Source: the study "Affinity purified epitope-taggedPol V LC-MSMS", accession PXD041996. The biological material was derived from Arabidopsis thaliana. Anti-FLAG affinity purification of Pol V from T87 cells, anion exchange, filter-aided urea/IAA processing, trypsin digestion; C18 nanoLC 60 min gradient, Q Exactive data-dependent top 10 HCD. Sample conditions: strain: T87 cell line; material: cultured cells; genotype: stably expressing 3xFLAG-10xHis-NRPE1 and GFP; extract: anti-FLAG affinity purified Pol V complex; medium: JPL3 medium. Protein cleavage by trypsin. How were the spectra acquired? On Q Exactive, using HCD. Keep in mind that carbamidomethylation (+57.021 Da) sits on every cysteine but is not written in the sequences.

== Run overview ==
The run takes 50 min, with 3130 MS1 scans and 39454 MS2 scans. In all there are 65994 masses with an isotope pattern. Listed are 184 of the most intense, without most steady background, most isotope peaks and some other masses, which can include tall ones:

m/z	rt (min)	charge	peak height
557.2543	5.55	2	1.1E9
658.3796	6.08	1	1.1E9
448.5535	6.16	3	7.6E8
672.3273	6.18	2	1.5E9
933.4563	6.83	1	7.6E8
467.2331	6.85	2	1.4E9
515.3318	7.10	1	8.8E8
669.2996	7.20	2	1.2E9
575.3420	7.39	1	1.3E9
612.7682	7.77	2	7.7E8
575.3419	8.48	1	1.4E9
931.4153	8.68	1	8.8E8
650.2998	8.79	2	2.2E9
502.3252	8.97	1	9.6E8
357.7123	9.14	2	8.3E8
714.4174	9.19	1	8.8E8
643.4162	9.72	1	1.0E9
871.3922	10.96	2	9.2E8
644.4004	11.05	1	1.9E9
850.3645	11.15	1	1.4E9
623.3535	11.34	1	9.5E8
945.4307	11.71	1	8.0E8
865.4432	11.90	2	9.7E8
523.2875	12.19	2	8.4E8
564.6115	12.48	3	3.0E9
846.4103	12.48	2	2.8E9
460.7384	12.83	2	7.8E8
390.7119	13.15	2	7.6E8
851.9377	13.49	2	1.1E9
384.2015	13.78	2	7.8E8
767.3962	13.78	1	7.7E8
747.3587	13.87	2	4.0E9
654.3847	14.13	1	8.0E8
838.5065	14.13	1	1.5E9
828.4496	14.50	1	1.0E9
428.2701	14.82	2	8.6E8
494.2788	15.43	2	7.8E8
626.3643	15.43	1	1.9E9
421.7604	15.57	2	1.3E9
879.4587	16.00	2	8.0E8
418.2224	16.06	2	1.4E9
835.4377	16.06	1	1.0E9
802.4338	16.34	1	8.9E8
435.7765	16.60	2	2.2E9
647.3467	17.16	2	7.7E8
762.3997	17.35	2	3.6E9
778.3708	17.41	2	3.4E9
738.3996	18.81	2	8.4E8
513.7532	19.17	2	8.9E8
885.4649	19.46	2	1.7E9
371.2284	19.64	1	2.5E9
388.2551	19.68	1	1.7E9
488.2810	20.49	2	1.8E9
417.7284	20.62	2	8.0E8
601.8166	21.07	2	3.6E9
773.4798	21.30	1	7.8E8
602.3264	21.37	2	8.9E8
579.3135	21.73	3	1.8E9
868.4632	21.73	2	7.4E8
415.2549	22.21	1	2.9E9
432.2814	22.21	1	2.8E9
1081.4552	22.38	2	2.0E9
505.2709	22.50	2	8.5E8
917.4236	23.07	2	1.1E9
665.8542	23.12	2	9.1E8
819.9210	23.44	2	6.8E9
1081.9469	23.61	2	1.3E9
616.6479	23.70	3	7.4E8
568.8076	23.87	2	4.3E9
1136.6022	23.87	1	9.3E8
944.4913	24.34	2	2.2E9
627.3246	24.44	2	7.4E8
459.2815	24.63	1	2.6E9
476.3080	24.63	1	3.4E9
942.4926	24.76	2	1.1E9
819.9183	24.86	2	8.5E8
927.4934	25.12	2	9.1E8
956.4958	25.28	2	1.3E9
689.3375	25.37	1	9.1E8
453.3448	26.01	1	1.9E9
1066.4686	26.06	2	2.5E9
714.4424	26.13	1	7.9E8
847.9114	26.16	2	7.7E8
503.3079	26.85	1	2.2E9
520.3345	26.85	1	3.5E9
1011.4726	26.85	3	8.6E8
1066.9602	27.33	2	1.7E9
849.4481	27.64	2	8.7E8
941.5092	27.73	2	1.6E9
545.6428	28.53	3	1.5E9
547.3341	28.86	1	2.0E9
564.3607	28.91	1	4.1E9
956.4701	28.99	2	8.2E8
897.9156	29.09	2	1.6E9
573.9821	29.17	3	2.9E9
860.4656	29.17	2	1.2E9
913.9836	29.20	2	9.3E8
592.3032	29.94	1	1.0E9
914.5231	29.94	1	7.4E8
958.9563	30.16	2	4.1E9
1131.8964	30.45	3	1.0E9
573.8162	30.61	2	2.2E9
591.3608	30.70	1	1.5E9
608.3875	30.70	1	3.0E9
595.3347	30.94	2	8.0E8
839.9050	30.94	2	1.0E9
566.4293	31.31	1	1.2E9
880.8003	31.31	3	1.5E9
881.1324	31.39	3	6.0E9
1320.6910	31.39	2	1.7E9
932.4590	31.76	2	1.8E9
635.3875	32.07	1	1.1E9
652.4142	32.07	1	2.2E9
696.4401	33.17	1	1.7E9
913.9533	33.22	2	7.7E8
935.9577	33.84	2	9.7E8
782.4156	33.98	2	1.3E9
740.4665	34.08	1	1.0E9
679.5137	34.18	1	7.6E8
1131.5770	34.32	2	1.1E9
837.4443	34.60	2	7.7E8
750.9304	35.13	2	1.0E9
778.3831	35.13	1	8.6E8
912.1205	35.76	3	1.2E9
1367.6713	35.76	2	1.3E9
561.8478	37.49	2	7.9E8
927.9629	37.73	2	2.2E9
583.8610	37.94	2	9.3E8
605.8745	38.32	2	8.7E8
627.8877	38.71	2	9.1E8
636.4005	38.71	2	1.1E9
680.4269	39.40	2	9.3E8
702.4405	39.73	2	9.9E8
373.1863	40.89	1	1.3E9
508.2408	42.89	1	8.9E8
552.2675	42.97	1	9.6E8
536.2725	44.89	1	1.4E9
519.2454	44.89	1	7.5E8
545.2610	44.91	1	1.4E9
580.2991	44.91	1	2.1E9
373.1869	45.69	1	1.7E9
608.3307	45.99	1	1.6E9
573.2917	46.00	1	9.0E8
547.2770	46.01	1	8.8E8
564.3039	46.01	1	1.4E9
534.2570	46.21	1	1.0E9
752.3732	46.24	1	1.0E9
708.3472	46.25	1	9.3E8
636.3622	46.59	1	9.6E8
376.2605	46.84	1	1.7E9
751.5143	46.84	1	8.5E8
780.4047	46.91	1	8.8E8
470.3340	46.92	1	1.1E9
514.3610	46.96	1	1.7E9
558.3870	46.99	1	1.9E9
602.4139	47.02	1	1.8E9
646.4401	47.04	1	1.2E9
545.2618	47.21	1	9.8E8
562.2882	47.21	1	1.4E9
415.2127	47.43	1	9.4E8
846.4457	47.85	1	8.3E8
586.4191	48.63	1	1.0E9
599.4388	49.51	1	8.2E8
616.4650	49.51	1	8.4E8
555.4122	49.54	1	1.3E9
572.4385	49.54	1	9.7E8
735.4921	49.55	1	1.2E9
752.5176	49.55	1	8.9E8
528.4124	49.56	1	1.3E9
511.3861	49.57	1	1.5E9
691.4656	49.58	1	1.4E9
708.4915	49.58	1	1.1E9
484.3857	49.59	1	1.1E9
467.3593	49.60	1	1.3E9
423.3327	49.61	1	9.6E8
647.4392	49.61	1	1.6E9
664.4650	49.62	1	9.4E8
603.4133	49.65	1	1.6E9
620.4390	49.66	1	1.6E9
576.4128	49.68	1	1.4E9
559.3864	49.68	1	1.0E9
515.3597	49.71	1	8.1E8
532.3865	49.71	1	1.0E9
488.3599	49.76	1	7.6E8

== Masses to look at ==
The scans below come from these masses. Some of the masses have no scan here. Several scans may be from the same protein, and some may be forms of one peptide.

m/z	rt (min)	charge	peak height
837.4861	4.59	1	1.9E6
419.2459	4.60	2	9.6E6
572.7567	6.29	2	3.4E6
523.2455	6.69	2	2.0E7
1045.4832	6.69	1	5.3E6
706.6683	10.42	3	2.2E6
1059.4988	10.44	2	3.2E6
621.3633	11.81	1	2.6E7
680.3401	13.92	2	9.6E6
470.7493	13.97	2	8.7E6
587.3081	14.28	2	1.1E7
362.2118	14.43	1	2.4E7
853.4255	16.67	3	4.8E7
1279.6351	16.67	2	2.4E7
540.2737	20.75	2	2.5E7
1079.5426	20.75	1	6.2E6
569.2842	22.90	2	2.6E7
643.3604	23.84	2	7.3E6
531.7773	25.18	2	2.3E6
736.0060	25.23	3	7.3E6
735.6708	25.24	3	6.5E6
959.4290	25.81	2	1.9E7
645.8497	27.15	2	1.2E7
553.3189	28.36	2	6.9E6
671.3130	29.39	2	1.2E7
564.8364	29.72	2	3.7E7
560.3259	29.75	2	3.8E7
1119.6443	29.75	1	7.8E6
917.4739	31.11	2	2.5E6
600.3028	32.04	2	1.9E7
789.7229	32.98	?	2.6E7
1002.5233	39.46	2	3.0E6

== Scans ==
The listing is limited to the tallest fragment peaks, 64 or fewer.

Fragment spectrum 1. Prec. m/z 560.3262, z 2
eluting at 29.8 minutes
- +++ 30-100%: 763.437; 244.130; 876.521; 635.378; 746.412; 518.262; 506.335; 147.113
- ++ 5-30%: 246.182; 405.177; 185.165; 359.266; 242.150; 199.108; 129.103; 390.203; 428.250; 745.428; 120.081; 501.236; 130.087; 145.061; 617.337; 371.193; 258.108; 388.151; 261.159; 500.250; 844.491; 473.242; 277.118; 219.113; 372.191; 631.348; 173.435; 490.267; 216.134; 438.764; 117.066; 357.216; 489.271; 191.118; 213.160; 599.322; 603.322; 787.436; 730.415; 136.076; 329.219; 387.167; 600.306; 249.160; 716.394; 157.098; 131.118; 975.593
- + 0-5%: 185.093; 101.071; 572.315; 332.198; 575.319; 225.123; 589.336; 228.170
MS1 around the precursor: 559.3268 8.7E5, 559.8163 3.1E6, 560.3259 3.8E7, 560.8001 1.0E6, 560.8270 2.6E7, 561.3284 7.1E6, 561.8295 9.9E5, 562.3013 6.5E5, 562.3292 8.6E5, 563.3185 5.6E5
Explained peaks: 147.11 -> y1+ +K | 246.18 -> y2+ +V | 359.27 -> y3+ +L | 506.34 -> y4+ +F | 635.38 -> y5+ +E | 763.44 -> y6+ +Q | 876.52 -> y7+ +I | 438.76 -> y7++ | 975.59 -> y8+ +V | 145.06 -> b2+ +SG | 244.13 -> b3+ +V | 357.22 -> b4+ +I | 129.10 -> y1-H2O+ | 130.09 -> y1-NH3+ | 228.17 -> y2-H2O+ | 745.43 -> y6-H2O+ | 746.41 -> y6-NH3+ | 117.07 -> a2+ | 216.13 -> a3+ | 329.22 -> a4+ | 157.10 -> GV internal | 185.17 -> VI-CO internal | 213.16 -> VI internal | 242.15 -> IQ internal | 258.11 -> QE internal | 261.16 -> FL internal | 277.12 -> EF internal | 371.19 -> IQE internal | 372.19 -> EFL-H2O internal | 387.17 -> QEF-H2O internal | 390.20 -> EFL internal | 405.18 -> QEF internal | 489.27 -> EFLV internal | 518.26 -> IQEF internal | 101.07 -> imm. Q | 120.08 -> imm. F
First choice: SGVIQEFLVK (99%)
Source protein: Dihydrolipoyllysine-residue succinyltransferase component of 2-oxoglutarate dehydrogenase complex 1, mitochondrial (At5g55070, Q9FLQ4)

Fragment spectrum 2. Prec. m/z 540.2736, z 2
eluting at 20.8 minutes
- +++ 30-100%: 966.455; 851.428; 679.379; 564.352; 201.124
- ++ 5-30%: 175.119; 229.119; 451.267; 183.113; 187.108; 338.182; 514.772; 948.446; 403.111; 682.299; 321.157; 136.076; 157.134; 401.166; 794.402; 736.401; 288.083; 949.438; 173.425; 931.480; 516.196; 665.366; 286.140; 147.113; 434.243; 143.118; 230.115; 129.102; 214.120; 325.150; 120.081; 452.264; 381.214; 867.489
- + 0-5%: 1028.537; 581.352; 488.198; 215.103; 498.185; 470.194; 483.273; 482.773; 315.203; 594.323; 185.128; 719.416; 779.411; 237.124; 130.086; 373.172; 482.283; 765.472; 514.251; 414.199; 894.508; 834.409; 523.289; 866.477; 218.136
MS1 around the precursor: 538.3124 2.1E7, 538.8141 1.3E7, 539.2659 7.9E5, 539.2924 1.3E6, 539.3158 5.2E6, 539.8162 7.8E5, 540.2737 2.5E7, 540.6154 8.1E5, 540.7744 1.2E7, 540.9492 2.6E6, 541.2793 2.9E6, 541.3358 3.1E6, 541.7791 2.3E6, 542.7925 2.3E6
Explained peaks: 175.12 -> y1+ +R | 338.18 -> y2+ +Y | 451.27 -> y3+ +I | 564.35 -> y4+ +I | 679.38 -> y5+ +D | 794.40 -> y6+ +D | 851.43 -> y7+ +G | 966.46 -> y8+ +D | 229.12 -> b2+ +ID | 286.14 -> b3+ +G | 401.17 -> b4+ +D | 516.20 -> b5+ +D | 321.16 -> y2-NH3+ | 434.24 -> y3-NH3+ | 834.41 -> y7-NH3+ | 948.45 -> y8-H2O+ | 498.19 -> b5-H2O+ | 201.12 -> a2+ | 373.17 -> a4+ | 488.20 -> a5+ | 288.08 -> DGD internal | 403.11 -> DGDD internal | 136.08 -> imm. Y
First choice: IDGDDIIYR (99%)
Source protein: Dihydrolipoyllysine-residue succinyltransferase component of 2-oxoglutarate dehydrogenase complex 1, mitochondrial (At5g55070, Q9FLQ4) (or a close relative)

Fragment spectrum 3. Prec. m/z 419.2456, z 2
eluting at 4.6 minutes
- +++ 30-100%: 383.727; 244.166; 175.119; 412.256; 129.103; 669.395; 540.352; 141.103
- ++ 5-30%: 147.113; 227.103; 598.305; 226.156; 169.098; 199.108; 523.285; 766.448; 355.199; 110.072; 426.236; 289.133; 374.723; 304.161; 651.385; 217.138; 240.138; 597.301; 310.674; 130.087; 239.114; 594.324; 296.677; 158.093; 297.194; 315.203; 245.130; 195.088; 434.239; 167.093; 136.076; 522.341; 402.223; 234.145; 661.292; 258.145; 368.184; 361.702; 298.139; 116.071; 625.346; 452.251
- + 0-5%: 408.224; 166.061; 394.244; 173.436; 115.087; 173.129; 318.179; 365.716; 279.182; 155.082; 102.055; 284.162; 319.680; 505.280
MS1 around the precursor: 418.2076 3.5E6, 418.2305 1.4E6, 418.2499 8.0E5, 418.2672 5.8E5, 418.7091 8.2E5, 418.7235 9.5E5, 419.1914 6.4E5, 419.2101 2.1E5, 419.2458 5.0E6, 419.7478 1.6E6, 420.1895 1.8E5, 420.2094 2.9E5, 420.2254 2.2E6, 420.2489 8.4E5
Explained peaks: 147.11 -> y1+ +K | 244.17 -> y2+ +P | 315.20 -> y3+ +A | 412.26 -> y4+ +P | 540.35 -> y5+ +K | 669.40 -> y6+ +E | 766.45 -> y7+ +P | 383.73 -> y7++ | 169.10 -> b2+ +AP | 298.14 -> b3+ +E | 426.24 -> b4+ +K | 523.29 -> b5+ +P | 594.32 -> b6+ +A | 129.10 -> y1-H2O+ | 130.09 -> y1-NH3+ | 226.16 -> y2-H2O+ | 297.19 -> y3-H2O+ | 394.24 -> y4-H2O+ | 651.39 -> y6-H2O+ | 374.72 -> y7-H2O++ | 408.22 -> b4-H2O+ | 505.28 -> b5-H2O+ | 141.10 -> a2+ | 199.11 -> PE-CO internal | 227.10 -> PE internal | 258.15 -> EK internal | 355.20 -> PEK internal | 452.25 -> PEKP internal | 102.06 -> imm. E
First choice: APEKPAPK (99%)
Source protein: Dihydrolipoyllysine-residue succinyltransferase component of 2-oxoglutarate dehydrogenase complex 1, mitochondrial (At5g55070, Q9FLQ4)

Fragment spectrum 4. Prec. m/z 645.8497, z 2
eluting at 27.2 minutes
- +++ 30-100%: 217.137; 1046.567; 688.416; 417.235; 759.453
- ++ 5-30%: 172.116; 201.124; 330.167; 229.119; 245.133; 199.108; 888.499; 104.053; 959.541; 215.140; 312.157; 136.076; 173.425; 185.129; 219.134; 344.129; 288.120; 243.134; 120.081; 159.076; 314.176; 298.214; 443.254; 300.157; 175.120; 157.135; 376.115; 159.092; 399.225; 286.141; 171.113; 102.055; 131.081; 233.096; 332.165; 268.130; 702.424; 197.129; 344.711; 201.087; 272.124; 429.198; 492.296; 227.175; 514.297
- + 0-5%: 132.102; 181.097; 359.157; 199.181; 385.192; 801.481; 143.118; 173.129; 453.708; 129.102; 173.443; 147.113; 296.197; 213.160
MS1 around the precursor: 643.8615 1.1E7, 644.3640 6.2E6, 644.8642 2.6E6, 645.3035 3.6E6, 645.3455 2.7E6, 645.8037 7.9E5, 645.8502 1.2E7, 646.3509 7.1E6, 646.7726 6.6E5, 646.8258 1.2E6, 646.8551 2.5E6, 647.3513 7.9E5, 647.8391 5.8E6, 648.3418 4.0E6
Explained peaks: 175.12 -> y1+ +R | 492.30 -> y4+ +VFA | 688.42 -> y6+ +PV | 344.71 -> y6++ | 759.45 -> y7+ +A | 888.50 -> y8+ +E | 959.54 -> y9+ +A | 1046.57 -> y10+ +S | 245.13 -> b2+ +MI | 332.17 -> b3+ +S | 385.19 -> b4-H2O+ | 217.14 -> a2+ | 131.08 -> SA-CO internal | 159.08 -> SA internal | 173.13 -> IS-CO internal | 197.13 -> PV internal | 201.09 -> AE internal | 201.12 -> IS internal | 272.12 -> AEA internal | 288.12 -> SAE internal | 296.20 -> PVV internal | 359.16 -> SAEA internal | 102.06 -> imm. E | 104.05 -> imm. M | 120.08 -> imm. F
First choice: MISAEAPVVFAR (99%)
Source protein: Nuclear transcription factor Y subunit C-9 (NFYC9, Q8L4B2) (or a close relative)

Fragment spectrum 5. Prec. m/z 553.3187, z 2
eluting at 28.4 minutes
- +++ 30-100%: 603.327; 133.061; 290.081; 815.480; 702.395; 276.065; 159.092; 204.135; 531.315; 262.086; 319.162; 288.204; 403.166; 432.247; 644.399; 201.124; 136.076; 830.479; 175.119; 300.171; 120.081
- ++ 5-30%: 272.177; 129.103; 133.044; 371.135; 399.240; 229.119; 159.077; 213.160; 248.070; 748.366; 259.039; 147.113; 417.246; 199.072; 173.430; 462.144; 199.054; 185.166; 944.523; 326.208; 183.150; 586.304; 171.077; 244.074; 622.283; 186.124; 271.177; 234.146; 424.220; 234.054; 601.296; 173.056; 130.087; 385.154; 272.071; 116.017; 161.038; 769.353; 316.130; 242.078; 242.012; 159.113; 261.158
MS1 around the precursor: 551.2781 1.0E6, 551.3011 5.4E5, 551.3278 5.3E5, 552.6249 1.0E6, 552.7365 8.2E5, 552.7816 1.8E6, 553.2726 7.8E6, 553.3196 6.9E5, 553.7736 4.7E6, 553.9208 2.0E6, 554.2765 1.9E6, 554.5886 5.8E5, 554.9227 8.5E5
Explained peaks: 147.11 -> y1+ +K | 261.16 -> y2+ +N | 424.22 -> y3+ +Y | 229.12 -> b2+ +DL | 129.10 -> y1-H2O+ | 130.09 -> y1-NH3+ | 201.12 -> a2+ | 136.08 -> imm. Y
First choice: DLLLQVYNK (90%)
Source protein: Protein ABC transporter 1, mitochondrial (ABC1, Q9SBB2)

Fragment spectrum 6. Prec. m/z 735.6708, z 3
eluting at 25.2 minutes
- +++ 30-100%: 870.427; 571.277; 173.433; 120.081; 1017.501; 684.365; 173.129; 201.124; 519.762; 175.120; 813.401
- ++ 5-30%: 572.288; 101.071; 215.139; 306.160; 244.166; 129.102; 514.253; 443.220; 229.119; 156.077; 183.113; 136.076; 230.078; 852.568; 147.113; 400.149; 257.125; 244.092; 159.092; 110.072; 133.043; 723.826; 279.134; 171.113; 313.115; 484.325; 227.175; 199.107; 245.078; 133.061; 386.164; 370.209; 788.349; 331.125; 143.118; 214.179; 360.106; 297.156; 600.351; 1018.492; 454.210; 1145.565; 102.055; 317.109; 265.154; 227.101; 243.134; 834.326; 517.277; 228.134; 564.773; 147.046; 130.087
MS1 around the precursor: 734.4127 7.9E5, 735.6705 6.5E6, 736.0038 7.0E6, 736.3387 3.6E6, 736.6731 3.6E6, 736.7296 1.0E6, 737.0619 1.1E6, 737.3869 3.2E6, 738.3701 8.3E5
Explained peaks: 175.12 -> y1+ +R | 306.16 -> y2+ +M | 443.22 -> y3+ +H | 514.25 -> y4+ +A | 571.28 -> y5+ +G | 684.37 -> y6+ +L | 813.40 -> y7+ +E | 870.43 -> y8+ +G | 1017.50 -> y9+ +F | 1145.57 -> y10+ +Q | 723.83 -> y13++ +ADD | 788.35 -> y14++ +E | 201.12 -> b2+ +LS | 564.77 -> y10-NH3++ | 183.11 -> b2-H2O+ | 173.13 -> a2+ | 143.12 -> LG-CO internal | 171.11 -> LG internal | 215.14 -> EL-CO internal | 229.12 -> VE internal | 230.08 -> DN internal | 243.13 -> EL internal | 244.09 -> DQ internal | 313.12 -> DNT-H2O internal | 317.11 -> SDN internal | 331.13 -> DNT internal | 101.07 -> imm. Q | 102.06 -> imm. E | 110.07 -> imm. H | 120.08 -> imm. F
First choice: LSDNTVEADDQFGELGAHMR (99%)
Source protein: DNA-directed RNA polymerases IV and V subunit 3B (NRPD3B, Q39212)

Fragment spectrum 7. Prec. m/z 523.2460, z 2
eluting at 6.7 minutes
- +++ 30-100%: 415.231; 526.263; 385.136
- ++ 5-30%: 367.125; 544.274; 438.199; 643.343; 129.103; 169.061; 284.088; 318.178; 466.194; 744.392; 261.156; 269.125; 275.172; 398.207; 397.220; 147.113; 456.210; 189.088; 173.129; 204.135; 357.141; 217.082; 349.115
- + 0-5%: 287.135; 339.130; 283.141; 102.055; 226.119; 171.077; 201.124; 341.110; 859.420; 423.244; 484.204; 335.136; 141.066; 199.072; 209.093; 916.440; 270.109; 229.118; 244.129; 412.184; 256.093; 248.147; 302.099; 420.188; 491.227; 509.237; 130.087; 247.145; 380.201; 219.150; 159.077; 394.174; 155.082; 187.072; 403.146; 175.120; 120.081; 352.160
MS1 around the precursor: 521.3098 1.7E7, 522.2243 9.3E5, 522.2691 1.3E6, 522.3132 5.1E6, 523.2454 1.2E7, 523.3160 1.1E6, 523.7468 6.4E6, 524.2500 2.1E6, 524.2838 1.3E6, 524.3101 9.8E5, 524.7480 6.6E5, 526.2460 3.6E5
Explained peaks: 147.11 -> y1+ +K | 261.16 -> y2+ +N | 318.18 -> y3+ +G | 415.23 -> y4+ +P | 544.27 -> y5+ +E | 643.34 -> y6+ +V | 744.39 -> y7+ +T | 859.42 -> y8+ +D | 916.44 -> y9+ +G | 187.07 -> b2+ +EG | 302.10 -> b3+ +D | 403.15 -> b4+ +T | 129.10 -> y1-H2O+ | 130.09 -> y1-NH3+ | 244.13 -> y2-NH3+ | 397.22 -> y4-H2O+ | 398.21 -> y4-NH3+ | 526.26 -> y5-H2O+ | 169.06 -> b2-H2O+ | 284.09 -> b3-H2O+ | 385.14 -> b4-H2O+ | 484.20 -> b5-H2O+ | 102.06 -> a1+ | 159.08 -> a2+ | 155.08 -> PG internal | 173.13 -> TV-CO internal | 189.09 -> DT-CO internal | 199.07 -> DT-H2O internal | 201.12 -> TV internal | 217.08 -> DT internal | 229.12 -> VE internal | 269.13 -> PGN internal
First choice: EGDTVEPGNK (99%)
Source protein: Dihydrolipoyllysine-residue succinyltransferase component of 2-oxoglutarate dehydrogenase complex 1, mitochondrial (At5g55070, Q9FLQ4)

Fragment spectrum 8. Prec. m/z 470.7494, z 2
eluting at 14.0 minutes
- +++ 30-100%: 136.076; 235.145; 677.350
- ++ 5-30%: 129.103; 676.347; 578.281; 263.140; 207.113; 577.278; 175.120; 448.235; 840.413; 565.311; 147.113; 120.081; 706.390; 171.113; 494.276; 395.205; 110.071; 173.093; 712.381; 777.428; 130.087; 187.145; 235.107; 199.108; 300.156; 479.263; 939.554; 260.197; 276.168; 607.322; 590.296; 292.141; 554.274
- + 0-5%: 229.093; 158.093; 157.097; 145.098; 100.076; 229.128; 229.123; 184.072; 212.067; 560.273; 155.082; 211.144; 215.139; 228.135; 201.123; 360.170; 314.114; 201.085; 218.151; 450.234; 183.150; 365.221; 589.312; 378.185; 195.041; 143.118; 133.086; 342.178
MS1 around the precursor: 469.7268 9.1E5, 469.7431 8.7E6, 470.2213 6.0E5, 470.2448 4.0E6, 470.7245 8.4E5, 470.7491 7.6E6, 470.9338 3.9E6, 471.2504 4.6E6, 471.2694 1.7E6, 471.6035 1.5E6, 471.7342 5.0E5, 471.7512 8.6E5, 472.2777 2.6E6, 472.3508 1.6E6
Explained peaks: 147.11 -> y1+ +K | 218.15 -> y2+ +A | 365.22 -> y3+ +F | 479.26 -> y4+ +N | 607.32 -> y5+ +Q | 706.39 -> y6+ +V | 777.43 -> y7+ +A | 235.11 -> b2+ +YA | 129.10 -> y1-H2O+ | 130.09 -> y1-NH3+ | 201.12 -> y2-NH3+ | 590.30 -> y5-NH3+ | 207.11 -> a2+ | 342.18 -> VQN internal | 120.08 -> imm. F | 136.08 -> imm. Y
First choice: YAVQNFAK (99%)
Source protein: GrpE protein homolog 2, mitochondrial (Mge2, Q8LB47)

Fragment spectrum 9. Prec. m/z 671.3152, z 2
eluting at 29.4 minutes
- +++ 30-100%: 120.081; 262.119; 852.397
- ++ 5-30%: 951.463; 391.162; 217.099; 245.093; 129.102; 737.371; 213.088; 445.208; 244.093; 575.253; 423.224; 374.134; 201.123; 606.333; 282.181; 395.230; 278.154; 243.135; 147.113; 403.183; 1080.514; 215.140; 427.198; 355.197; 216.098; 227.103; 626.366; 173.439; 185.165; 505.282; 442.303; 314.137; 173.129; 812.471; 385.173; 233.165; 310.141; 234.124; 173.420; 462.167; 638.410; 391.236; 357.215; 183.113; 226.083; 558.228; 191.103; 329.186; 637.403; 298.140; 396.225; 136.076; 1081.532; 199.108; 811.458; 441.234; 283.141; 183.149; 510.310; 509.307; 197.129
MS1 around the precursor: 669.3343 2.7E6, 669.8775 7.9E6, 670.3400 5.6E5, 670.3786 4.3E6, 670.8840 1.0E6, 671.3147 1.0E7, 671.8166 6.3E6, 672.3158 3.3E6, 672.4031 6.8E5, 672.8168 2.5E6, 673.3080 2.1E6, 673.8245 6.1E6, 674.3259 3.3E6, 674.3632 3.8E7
Explained peaks: 147.11 -> y1+ +K | 278.15 -> y2+ +M | 391.24 -> y3+ +L | 505.28 -> y4+ +N | 606.33 -> y5+ +T | 737.37 -> y6+ +M | 852.40 -> y7+ +D | 951.46 -> y8+ +V | 1080.51 -> y9+ +E | 262.12 -> b2+ +FN | 391.16 -> b3+ +E | 129.10 -> y1-H2O+ | 245.09 -> b2-NH3+ | 374.13 -> b3-NH3+ | 234.12 -> a2+ | 216.10 -> TN internal | 226.08 -> NE-H2O internal | 244.09 -> NE internal | 462.17 -> DMTN internal | 120.08 -> imm. F
First choice: FNEVDMTNLMK (99%)
Source protein: Dihydrolipoyllysine-residue succinyltransferase component of 2-oxoglutarate dehydrogenase complex 1, mitochondrial (At5g55070, Q9FLQ4) (or a close relative)

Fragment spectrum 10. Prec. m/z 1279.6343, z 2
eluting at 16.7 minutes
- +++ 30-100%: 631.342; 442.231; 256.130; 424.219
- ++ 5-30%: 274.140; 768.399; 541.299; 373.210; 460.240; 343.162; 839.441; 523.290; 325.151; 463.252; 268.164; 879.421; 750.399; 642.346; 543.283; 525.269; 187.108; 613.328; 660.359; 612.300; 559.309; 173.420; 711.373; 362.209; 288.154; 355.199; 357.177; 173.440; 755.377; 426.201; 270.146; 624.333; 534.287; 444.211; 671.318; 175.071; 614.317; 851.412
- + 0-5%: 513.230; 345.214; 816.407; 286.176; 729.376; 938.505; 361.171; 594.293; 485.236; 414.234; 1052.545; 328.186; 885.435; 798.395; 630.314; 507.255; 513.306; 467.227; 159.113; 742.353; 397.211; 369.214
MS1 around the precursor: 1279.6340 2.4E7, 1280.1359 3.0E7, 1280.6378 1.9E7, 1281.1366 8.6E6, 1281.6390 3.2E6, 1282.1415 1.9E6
Explained peaks: 362.21 -> y3+ +NTK | 463.25 -> y4+ +T | 534.29 -> y5+ +A | 631.34 -> y6+ +P | 768.40 -> y7+ +H | 839.44 -> y8+ +A | 938.51 -> y9+ +V | 1052.55 -> y10+ +N | 755.38 -> y14++ | 175.07 -> b2+ +SS | 274.14 -> b3+ +V | 373.21 -> b4+ +V | 460.24 -> b5+ +S | 559.31 -> b6+ +V | 660.36 -> b7+ +T | 613.33 -> y6-H2O+ | 614.32 -> y6-NH3+ | 750.40 -> y7-H2O+ | 256.13 -> b3-H2O+ | 355.20 -> b4-H2O+ | 442.23 -> b5-H2O+ | 541.30 -> b6-H2O+ | 642.35 -> b7-H2O+ | 729.38 -> b8-H2O+ | 816.41 -> b9-H2O+ | 345.21 -> a4+ | 159.11 -> SV-CO internal | 187.11 -> SV internal | 268.16 -> SVV-H2O internal | 270.15 -> PAT internal | 286.18 -> SVV internal | 288.15 -> SVT internal | 485.24 -> PATNT internal | 671.32 -> PVTCNV internal
First choice: SSVVSVTSSSQPVTCNVAHPATNTK (99%)

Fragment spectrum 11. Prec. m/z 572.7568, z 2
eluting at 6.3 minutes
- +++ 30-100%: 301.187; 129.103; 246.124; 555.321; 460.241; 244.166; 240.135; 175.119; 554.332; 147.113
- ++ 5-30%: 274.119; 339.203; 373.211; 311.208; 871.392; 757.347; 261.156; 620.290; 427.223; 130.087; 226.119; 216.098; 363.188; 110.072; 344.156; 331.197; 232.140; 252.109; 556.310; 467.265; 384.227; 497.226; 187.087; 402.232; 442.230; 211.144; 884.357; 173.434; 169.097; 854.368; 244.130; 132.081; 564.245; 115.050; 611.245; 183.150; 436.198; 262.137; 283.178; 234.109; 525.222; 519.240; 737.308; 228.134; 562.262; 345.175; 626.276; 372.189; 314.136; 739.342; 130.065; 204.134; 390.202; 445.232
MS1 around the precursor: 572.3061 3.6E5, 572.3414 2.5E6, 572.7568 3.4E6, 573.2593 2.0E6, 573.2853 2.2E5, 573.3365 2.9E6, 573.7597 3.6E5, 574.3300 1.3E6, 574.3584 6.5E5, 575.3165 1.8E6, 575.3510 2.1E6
Explained peaks: 147.11 -> y1+ +K | 261.16 -> y2+ +N | 390.20 -> y3+ +E | 519.24 -> y4+ +E | 620.29 -> y5+ +T | 757.35 -> y6+ +H | 871.39 -> y7+ +N | 436.20 -> y7++ | 274.12 -> b2+ +SW | 525.22 -> b4+ +NH | 626.28 -> b5+ +T | 884.36 -> b7+ +EE | 129.10 -> y1-H2O+ | 130.09 -> y1-NH3+ | 244.13 -> y2-NH3+ | 372.19 -> y3-H2O+ | 739.34 -> y6-H2O+ | 854.37 -> y7-NH3+ | 737.31 -> b6-H2O+ | 246.12 -> a2+ | 497.23 -> a4+ | 564.25 -> prec-NH3++ | 110.07 -> imm. H
First choice: SWNHTEENK (99%)
Source protein: Nuclear transcription factor Y subunit C-9 (NFYC9, Q8L4B2) (or a close relative)

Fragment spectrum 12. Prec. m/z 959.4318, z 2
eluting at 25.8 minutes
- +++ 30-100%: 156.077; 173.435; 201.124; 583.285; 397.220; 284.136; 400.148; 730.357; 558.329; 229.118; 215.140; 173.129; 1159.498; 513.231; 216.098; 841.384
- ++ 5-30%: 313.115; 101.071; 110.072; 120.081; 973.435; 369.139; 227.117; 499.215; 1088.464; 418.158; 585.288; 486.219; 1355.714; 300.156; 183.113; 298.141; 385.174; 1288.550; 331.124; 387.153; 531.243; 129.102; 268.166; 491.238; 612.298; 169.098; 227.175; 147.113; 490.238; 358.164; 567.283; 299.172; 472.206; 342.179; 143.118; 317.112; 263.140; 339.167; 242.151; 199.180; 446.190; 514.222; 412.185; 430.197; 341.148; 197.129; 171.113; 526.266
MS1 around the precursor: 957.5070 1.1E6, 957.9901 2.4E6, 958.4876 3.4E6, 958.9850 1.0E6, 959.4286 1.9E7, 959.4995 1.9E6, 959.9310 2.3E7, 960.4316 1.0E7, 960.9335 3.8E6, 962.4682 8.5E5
Compared with scan 6, the neutral mass is about 287.14 Da lighter. The peaks in common include that scan's b2+. Moved by the same mass: that scan's y3+ to 156.08 (y1+ here), y4+ to 227.12 (y2+ here), y5+ to 284.14 (y3+ here), y6+ to 397.22 (y4+ here), y7+ to 526.27 (y5+ here).
Explained peaks: 156.08 -> y1+ +H | 227.12 -> y2+ +A | 284.14 -> y3+ +G | 397.22 -> y4+ +L | 526.27 -> y5+ +E | 583.29 -> y6+ +G | 730.36 -> y7+ +F | 973.44 -> y9+ +DQ | 1088.46 -> y10+ +D | 1159.50 -> y11+ +A | 1288.55 -> y12+ +E | 201.12 -> b2+ +LS | 430.20 -> b4+ +DN | 531.24 -> b5+ +T | 841.38 -> y8-NH3+ | 183.11 -> b2-H2O+ | 298.14 -> b3-H2O+ | 412.19 -> b4-H2O+ | 513.23 -> b5-H2O+ | 514.22 -> b5-NH3+ | 612.30 -> b6-H2O+ | 173.13 -> a2+ | 143.12 -> LG-CO internal | 171.11 -> LG internal | 216.10 -> NT internal | 229.12 -> VE internal | 242.15 -> LGA internal | 300.16 -> VEA internal | 313.12 -> DNT-H2O internal | 317.11 -> SDN internal | 331.12 -> DNT internal | 418.16 -> SDNT internal | 101.07 -> imm. Q | 110.07 -> imm. H | 120.08 -> imm. F
First choice: LSDNTVEADDQFGELGAH (99%)
Source protein: DNA-directed RNA polymerases IV and V subunit 3B (NRPD3B, Q39212)

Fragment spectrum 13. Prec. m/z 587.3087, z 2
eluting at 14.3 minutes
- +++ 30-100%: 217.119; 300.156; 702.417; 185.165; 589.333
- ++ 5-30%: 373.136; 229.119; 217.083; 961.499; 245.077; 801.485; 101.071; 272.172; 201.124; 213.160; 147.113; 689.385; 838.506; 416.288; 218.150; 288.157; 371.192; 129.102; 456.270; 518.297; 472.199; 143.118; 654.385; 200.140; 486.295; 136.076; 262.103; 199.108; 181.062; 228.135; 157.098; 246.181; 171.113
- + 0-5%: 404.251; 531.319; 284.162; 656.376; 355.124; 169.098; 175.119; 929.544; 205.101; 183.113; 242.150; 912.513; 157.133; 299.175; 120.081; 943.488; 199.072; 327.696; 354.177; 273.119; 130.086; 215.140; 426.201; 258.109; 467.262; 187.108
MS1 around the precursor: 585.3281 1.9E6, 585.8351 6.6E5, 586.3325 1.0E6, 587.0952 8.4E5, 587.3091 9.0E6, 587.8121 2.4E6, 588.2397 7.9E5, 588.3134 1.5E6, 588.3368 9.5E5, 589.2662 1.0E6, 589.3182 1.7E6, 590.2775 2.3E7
Explained peaks: 147.11 -> y1+ +K | 218.15 -> y2+ +A | 404.25 -> y4+ +SV | 518.30 -> y5+ +N | 589.33 -> y6+ +A | 702.42 -> y7+ +I | 801.49 -> y8+ +V | 929.54 -> y9+ +Q | 245.08 -> b2+ +DE | 373.14 -> b3+ +Q | 129.10 -> y1-H2O+ | 130.09 -> y1-NH3+ | 200.14 -> y2-H2O+ | 201.12 -> y2-NH3+ | 912.51 -> y9-NH3+ | 456.27 -> y9-H2O++ | 355.12 -> b3-H2O+ | 217.08 -> a2+ | 273.12 -> ANS internal | 101.07 -> imm. Q
First choice: DEQVIANSVAK (99%)
Source protein: WD repeat protein (PCP1, Q8L403)

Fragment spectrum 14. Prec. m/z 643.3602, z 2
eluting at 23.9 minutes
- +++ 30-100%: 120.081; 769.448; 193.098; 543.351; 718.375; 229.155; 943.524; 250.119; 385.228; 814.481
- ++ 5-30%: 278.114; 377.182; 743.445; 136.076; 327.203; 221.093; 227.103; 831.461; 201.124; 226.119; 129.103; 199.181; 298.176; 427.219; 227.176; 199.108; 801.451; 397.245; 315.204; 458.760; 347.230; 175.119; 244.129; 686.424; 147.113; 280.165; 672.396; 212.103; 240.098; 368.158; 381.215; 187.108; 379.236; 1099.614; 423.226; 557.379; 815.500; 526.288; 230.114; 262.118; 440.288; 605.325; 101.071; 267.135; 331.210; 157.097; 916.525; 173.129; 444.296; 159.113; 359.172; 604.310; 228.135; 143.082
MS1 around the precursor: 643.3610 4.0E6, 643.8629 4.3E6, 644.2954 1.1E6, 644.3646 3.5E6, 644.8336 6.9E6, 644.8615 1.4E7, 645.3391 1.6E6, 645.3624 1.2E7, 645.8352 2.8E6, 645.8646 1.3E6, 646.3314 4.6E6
Explained peaks: 175.12 -> y1+ +R | 331.21 -> y3+ +GV | 444.30 -> y4+ +I | 557.38 -> y5+ +I | 686.42 -> y6+ +E | 743.45 -> y7+ +G | 814.48 -> y8+ +A | 943.52 -> y9+ +E | 1099.61 -> y11+ +GV | 187.11 -> b2+ +VS | 244.13 -> b3+ +G | 226.12 -> b3-H2O+ | 159.11 -> a2+
First choice: VSGVEAGEIIGVR (99%)
Source protein: Protein ABC transporter 1, mitochondrial (ABC1, Q9SBB2)

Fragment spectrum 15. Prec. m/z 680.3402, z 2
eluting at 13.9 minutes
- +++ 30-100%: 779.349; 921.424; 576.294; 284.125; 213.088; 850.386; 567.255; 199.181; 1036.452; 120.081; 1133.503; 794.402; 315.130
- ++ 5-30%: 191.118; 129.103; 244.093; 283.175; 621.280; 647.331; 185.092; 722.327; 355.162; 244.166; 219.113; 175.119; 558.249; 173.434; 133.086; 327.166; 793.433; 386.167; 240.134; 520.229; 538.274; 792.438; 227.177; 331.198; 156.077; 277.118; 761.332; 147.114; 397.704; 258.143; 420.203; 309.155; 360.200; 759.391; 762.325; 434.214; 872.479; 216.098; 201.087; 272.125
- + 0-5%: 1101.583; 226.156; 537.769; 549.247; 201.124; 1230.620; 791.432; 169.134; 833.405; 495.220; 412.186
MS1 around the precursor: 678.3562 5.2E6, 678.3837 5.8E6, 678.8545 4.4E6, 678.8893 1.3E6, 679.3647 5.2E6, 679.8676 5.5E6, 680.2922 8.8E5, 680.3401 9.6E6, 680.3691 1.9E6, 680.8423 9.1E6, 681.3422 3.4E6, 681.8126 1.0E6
Explained peaks: 175.12 -> y1+ +R | 360.20 -> y3+ +GQ | 520.23 -> y4+ +C | 621.28 -> y5+ +T | 722.33 -> y6+ +T | 779.35 -> y7+ +G | 850.39 -> y8+ +A | 921.42 -> y9+ +A | 1036.45 -> y10+ +D | 1133.50 -> y11+ +P | 567.26 -> y11++ | 227.18 -> b2+ +LL | 761.33 -> y7-H2O+ | 762.33 -> y7-NH3+ | 558.25 -> y11-H2O++ | 199.18 -> a2+ | 185.09 -> PD-CO internal | 213.09 -> PD internal | 284.13 -> PDA internal | 315.13 -> DAAG internal | 355.16 -> PDAA internal | 412.19 -> PDAAG internal
First choice: LLPDAAGTTCGQR (99%)
Source protein: Sucrose synthase 4 (SUS4, Q9LXL5)

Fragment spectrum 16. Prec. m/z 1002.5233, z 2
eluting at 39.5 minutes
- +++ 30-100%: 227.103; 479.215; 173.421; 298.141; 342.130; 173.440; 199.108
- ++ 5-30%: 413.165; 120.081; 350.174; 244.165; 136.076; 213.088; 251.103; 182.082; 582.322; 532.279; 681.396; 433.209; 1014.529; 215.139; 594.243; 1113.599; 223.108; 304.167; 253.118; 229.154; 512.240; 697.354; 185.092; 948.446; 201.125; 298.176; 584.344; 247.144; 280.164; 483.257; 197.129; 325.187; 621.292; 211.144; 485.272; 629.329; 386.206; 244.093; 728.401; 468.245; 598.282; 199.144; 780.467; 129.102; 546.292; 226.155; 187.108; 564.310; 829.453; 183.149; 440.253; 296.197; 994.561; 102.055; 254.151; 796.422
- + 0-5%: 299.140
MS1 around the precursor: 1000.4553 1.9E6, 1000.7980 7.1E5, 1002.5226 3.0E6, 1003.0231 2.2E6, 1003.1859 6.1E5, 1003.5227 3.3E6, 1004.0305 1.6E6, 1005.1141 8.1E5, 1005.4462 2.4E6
Explained peaks: 182.08 -> y1+ +Y | 253.12 -> y2+ +A | 479.22 -> y4+ +PE | 594.24 -> y5+ +D | 247.14 -> b2+ +VF | 304.17 -> b3+ +G | 532.28 -> b5+ +ID | 629.33 -> b6+ +P | 728.40 -> b7+ +V | 829.45 -> b8+ +T | 1014.53 -> b10+ +GQ | 1113.60 -> b11+ +V | 280.16 -> PVT-H2O internal | 298.14 -> PEA internal | 298.18 -> PVT internal | 342.13 -> DPE internal | 386.21 -> VTGQ internal | 413.17 -> DPEA internal | 433.21 -> FGID internal | 483.26 -> PVTGQ internal | 102.06 -> imm. E | 120.08 -> imm. F | 136.08 -> imm. Y
First choice: VFGIDPVTGQVVVVDPEAY (99%)
Source protein: DNA-directed RNA polymerases IV and V subunit 3B (NRPD3B, Q39212)

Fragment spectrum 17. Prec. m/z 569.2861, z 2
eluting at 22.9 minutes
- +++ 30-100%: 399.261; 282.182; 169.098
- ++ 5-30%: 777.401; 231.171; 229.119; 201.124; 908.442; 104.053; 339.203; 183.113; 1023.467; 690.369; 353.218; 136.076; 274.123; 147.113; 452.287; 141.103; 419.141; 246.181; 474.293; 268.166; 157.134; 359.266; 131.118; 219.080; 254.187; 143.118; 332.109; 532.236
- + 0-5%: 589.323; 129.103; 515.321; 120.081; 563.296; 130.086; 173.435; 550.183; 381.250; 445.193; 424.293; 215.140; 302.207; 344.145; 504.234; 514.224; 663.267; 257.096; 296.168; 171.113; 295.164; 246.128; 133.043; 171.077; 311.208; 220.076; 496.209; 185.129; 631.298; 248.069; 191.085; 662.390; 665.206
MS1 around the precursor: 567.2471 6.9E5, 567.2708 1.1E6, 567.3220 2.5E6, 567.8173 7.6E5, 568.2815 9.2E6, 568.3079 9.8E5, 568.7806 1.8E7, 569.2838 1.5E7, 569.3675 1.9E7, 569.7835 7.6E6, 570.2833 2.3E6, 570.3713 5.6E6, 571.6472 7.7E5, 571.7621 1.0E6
Explained peaks: 147.11 -> y1+ +K | 515.32 -> y5+ | 662.39 -> y6+ +F | 248.07 -> b2+ +CS | 129.10 -> y1-H2O+ | 130.09 -> y1-NH3+ | 201.12 -> y2-NH3+ | 133.04 -> a1+ | 220.08 -> a2+ | 120.08 -> imm. F
First choice: CSVEFPLSAK (50%) / other (50%)
Source protein: DNA-directed RNA polymerases IV and V subunit 3B (NRPD3B, Q39212), if the peptide is right

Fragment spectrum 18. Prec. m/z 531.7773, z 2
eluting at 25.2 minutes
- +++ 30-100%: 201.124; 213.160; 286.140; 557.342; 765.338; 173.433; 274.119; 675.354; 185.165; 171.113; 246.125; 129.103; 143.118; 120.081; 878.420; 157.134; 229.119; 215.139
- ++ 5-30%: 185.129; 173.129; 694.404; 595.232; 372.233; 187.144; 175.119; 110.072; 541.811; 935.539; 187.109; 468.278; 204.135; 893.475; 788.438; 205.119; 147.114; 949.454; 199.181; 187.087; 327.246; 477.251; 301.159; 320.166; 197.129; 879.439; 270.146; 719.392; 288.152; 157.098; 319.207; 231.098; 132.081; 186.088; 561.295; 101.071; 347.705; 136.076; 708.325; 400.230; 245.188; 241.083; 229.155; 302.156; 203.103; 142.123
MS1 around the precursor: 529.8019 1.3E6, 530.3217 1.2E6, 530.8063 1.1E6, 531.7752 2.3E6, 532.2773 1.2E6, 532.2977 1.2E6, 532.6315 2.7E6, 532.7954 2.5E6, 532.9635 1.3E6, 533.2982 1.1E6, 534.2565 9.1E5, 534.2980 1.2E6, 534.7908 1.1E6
Explained peaks: 175.12 -> y1+ +R | 595.23 -> y4+ +CEM | 708.33 -> y5+ +L | 765.34 -> y6+ +G | 878.42 -> y7+ +L | 949.45 -> y8+ +A | 185.13 -> b2+ +LA | 157.13 -> a2+
First choice: LALGLCEMR (90%)
Source protein: Protein ABC transporter 1, mitochondrial (ABC1, Q9SBB2)

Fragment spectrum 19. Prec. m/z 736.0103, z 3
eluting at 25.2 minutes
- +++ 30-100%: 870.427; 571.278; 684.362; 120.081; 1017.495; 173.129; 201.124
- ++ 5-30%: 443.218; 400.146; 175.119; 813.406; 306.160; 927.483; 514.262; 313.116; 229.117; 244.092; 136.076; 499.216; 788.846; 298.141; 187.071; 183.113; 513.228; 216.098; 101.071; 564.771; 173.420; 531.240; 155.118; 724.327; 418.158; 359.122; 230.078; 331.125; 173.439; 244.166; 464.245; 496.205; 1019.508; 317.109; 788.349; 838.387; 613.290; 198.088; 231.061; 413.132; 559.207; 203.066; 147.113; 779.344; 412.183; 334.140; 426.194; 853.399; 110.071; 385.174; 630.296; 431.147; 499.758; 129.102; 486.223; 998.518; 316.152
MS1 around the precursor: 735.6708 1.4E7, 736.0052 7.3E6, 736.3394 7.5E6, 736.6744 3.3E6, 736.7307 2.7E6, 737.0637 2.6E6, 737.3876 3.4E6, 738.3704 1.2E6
Explained peaks: 175.12 -> y1+ +R | 306.16 -> y2+ +M | 443.22 -> y3+ +H | 571.28 -> y5+ +GA | 684.36 -> y6+ +L | 813.41 -> y7+ +E | 870.43 -> y8+ +G | 1017.50 -> y9+ +F | 788.35 -> y14++ | 201.12 -> b2+ +LS | 316.15 -> b3+ +D | 531.24 -> b5+ +NT | 426.19 -> y3-NH3+ | 853.40 -> y8-NH3+ | 564.77 -> y10-NH3++ | 779.34 -> y14-H2O++ | 183.11 -> b2-H2O+ | 298.14 -> b3-H2O+ | 412.18 -> b4-H2O+ | 513.23 -> b5-H2O+ | 613.29 -> b6-NH3+ | 173.13 -> a2+ | 187.07 -> AD internal | 198.09 -> NT-H2O internal | 203.07 -> SD internal | 216.10 -> NT internal | 229.12 -> VE internal | 230.08 -> DN internal | 231.06 -> DD internal | 244.09 -> DQ internal | 313.12 -> DNT-H2O internal | 317.11 -> SDN internal | 331.13 -> DNT internal | 334.14 -> FGE internal | 359.12 -> DDQ internal | 418.16 -> SDNT internal | 101.07 -> imm. Q | 110.07 -> imm. H | 120.08 -> imm. F | 788.85 -> y14++ isotope
First choice: LSDNTVEADDQFGELGAHMR selected as M+1 (85%) / other (15%)
Source protein: DNA-directed RNA polymerases IV and V subunit 3B (NRPD3B, Q39212)

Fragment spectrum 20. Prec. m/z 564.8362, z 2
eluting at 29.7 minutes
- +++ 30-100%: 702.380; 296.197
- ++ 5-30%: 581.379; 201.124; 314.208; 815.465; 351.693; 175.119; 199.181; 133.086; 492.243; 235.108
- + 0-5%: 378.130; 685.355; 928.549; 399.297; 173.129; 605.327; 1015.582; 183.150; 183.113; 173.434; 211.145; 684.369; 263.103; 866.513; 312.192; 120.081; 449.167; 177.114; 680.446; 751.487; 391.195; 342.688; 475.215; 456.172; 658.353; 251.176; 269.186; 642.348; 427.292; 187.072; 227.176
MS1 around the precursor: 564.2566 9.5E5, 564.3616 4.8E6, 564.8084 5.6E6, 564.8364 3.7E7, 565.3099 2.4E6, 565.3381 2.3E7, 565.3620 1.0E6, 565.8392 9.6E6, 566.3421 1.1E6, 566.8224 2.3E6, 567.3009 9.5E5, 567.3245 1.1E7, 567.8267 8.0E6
Explained peaks: 175.12 -> y1+ +R | 391.20 -> y3+ +SE | 492.24 -> y4+ +T | 605.33 -> y5+ +L | 702.38 -> y6+ +P | 351.69 -> y6++ | 815.47 -> y7+ +I | 928.55 -> y8+ +L | 1015.58 -> y9+ +S | 201.12 -> b2+ +LS | 314.21 -> b3+ +L | 427.29 -> b4+ +I | 475.22 -> y4-NH3+ | 684.37 -> y6-H2O+ | 685.36 -> y6-NH3+ | 342.69 -> y6-H2O++ | 183.11 -> b2-H2O+ | 296.20 -> b3-H2O+ | 173.13 -> a2+ | 399.30 -> a4+ | 183.15 -> IP-CO internal | 199.18 -> LI-CO internal | 211.15 -> IP internal | 227.18 -> LI internal | 312.19 -> PLT internal
First choice: LSLIPLTSER (99%)
Source protein: DNA-directed RNA polymerases IV and V subunit 3B (NRPD3B, Q39212)

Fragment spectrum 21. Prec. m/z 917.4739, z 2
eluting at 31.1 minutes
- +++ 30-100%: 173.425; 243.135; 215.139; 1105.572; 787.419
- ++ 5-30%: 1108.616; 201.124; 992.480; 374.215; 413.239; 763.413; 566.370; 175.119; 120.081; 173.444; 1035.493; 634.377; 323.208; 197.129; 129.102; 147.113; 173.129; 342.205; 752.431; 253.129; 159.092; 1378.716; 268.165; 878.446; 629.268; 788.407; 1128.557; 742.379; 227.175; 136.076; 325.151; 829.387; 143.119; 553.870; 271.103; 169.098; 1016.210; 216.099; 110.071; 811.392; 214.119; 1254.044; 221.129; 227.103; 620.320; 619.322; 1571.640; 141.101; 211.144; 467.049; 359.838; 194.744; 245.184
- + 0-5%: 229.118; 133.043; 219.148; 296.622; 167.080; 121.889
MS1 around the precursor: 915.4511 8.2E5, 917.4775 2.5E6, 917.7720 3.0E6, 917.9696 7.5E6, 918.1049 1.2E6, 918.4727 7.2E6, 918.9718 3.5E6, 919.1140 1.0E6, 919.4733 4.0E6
Explained peaks: 175.12 -> y1+ +R | 374.22 -> y3+ +AQ | 634.38 -> y5+ +FI | 763.41 -> y6+ +E | 878.45 -> y7+ +D | 992.48 -> y8+ +N | 1105.57 -> y9+ +L | 1378.72 -> y12+ +SSV | 243.14 -> b2+ +IE | 342.21 -> b3+ +V | 787.42 -> y14-H2O++ | 215.14 -> a2+ | 120.08 -> imm. F
First choice: IEVNSSVLNDEFIAQR (99%)
Source protein: DNA-directed RNA polymerases IV and V subunit 3B (NRPD3B, Q39212)

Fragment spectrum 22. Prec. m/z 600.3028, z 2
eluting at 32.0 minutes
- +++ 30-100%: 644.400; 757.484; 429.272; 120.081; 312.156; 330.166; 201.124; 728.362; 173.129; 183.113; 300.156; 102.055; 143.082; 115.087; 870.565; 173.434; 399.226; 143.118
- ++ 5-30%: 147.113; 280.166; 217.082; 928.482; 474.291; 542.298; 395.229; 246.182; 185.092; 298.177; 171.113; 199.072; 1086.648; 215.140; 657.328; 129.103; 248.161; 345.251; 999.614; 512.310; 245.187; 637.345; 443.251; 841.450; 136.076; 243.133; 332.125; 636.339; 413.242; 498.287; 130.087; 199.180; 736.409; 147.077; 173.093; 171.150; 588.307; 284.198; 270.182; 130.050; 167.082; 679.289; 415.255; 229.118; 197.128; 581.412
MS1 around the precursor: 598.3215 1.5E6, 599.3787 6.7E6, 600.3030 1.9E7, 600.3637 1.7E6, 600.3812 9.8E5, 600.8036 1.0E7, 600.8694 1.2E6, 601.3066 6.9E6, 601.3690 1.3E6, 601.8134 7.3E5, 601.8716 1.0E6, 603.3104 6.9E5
Explained peaks: 147.11 -> y1+ +K | 248.16 -> y2+ +T | 395.23 -> y3+ +F | 542.30 -> y4+ +F | 657.33 -> y5+ +D | 728.36 -> y6+ +A | 841.45 -> y7+ +L | 928.48 -> y8+ +S | 143.08 -> b2+ +AA | 129.10 -> y1-H2O+ | 130.09 -> y1-NH3+ | 115.09 -> a2+ | 300.16 -> LAD internal | 312.16 -> ESL-H2O internal | 330.17 -> ESL internal | 102.06 -> imm. E | 120.08 -> imm. F
First choice: AAESLADFFTK (99%)
Source protein: Sucrose synthase 4 (SUS4, Q9LXL5)

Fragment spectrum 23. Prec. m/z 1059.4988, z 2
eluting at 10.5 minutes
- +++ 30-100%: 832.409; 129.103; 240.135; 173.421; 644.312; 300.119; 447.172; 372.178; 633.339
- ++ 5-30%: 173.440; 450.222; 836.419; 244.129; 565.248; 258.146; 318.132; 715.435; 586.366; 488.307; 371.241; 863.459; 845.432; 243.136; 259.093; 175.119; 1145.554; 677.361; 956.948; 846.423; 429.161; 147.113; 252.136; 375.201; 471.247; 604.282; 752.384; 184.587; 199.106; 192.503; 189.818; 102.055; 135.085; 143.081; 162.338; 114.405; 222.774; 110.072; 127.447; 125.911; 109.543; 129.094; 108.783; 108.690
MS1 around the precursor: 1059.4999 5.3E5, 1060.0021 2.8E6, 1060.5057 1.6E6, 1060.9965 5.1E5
Explained peaks: 147.11 -> y1+ +K | 450.22 -> y4+ +SES | 565.25 -> y5+ +D | 832.41 -> y8+ +PGL | 1145.55 -> y11+ +ANQ | 836.42 -> y16++ | 318.13 -> b3+ +TSE | 447.17 -> b4+ +E | 129.10 -> y1-H2O+ | 956.95 -> y18-NH3++ | 300.12 -> b3-H2O+ | 429.16 -> b4-H2O+ | 102.06 -> imm. E
First choice: TSEEKPTAEANQPGLDSESK (90%)
Source protein: GrpE protein homolog 2, mitochondrial (Mge2, Q8LB47)

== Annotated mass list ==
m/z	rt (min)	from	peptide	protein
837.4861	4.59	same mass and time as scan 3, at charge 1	APEKPAPK	At5g55070
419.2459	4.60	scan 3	APEKPAPK	At5g55070
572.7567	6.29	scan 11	SWNHTEENK	NFYC9 (or a close relative)
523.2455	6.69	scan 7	EGDTVEPGNK	At5g55070
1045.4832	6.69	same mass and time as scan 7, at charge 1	EGDTVEPGNK	At5g55070
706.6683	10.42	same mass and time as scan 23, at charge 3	TSEEKPTAEANQPGLDSESK	Mge2
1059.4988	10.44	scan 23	TSEEKPTAEANQPGLDSESK	Mge2
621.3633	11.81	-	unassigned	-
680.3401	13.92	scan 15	LLPDAAGTTCGQR	SUS4
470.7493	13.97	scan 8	YAVQNFAK	Mge2
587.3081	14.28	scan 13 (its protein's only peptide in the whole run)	DEQVIANSVAK	PCP1 (rests on one peptide)
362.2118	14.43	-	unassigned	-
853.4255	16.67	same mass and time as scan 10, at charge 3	SSVVSVTSSSQPVTCNVAHPATNTK	-
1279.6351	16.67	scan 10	SSVVSVTSSSQPVTCNVAHPATNTK	-
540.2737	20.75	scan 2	IDGDDIIYR	At5g55070 (or a close relative)
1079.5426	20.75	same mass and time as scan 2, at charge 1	IDGDDIIYR	At5g55070 (or a close relative)
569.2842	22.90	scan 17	CSVEFPLSAK (only a guess)	NRPD3B, if the peptide is right
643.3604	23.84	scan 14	VSGVEAGEIIGVR	ABC1
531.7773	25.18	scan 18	LALGLCEMR	ABC1
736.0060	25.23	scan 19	LSDNTVEADDQFGELGAHMR selected as M+1	NRPD3B
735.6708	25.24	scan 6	LSDNTVEADDQFGELGAHMR	NRPD3B
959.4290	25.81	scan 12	LSDNTVEADDQFGELGAH	NRPD3B
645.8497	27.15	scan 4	MISAEAPVVFAR	NFYC9 (or a close relative)
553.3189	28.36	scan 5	DLLLQVYNK	ABC1
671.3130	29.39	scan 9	FNEVDMTNLMK	At5g55070 (or a close relative)
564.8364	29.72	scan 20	LSLIPLTSER	NRPD3B
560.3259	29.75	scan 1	SGVIQEFLVK	At5g55070
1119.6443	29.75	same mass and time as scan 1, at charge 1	SGVIQEFLVK	At5g55070
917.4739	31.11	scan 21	IEVNSSVLNDEFIAQR	NRPD3B
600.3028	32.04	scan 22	AAESLADFFTK	SUS4
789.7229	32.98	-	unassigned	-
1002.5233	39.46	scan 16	VFGIDPVTGQVVVVDPEAY	NRPD3B

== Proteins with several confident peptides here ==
- Scans 1, 2, 3, 7 and 9: 5 peptides of Dihydrolipoyllysine-residue succinyltransferase component of 2-oxoglutarate dehydrogenase complex 1, mitochondrial (At5g55070, Q9FLQ4). These scans cover residues 144-163, 183-190, 264-274 and 315-323 of its 464 residues. 2 of the peptides could also come from a close relative.
- Scans 4 and 11: 2 peptides of Nuclear transcription factor Y subunit C-9 (NFYC9, Q8L4B2). These scans cover residues 98-109 and 122-130 of its 231 residues. Each could also come from a close relative.
- Scans 5, 14 and 18: 3 peptides of Protein ABC transporter 1, mitochondrial (ABC1, Q9SBB2). These scans cover residues 130-142, 228-236 and 596-604 of its 623 residues.
- Scans 6, 12, 16, 19, 20 and 21: 5 peptides of DNA-directed RNA polymerases IV and V subunit 3B (NRPD3B, Q39212). These scans cover residues 55-80, 220-238 and 298-317 of its 319 residues. Scan 17 may belong here too.
- Scans 8 and 23: 2 peptides of GrpE protein homolog 2, mitochondrial (Mge2, Q8LB47). These scans cover residues 87-106 and 193-200 of its 327 residues.
- Scans 15 and 22: 2 peptides of Sucrose synthase 4 (SUS4, Q9LXL5). These scans cover residues 340-352 and 720-730 of its 808 residues.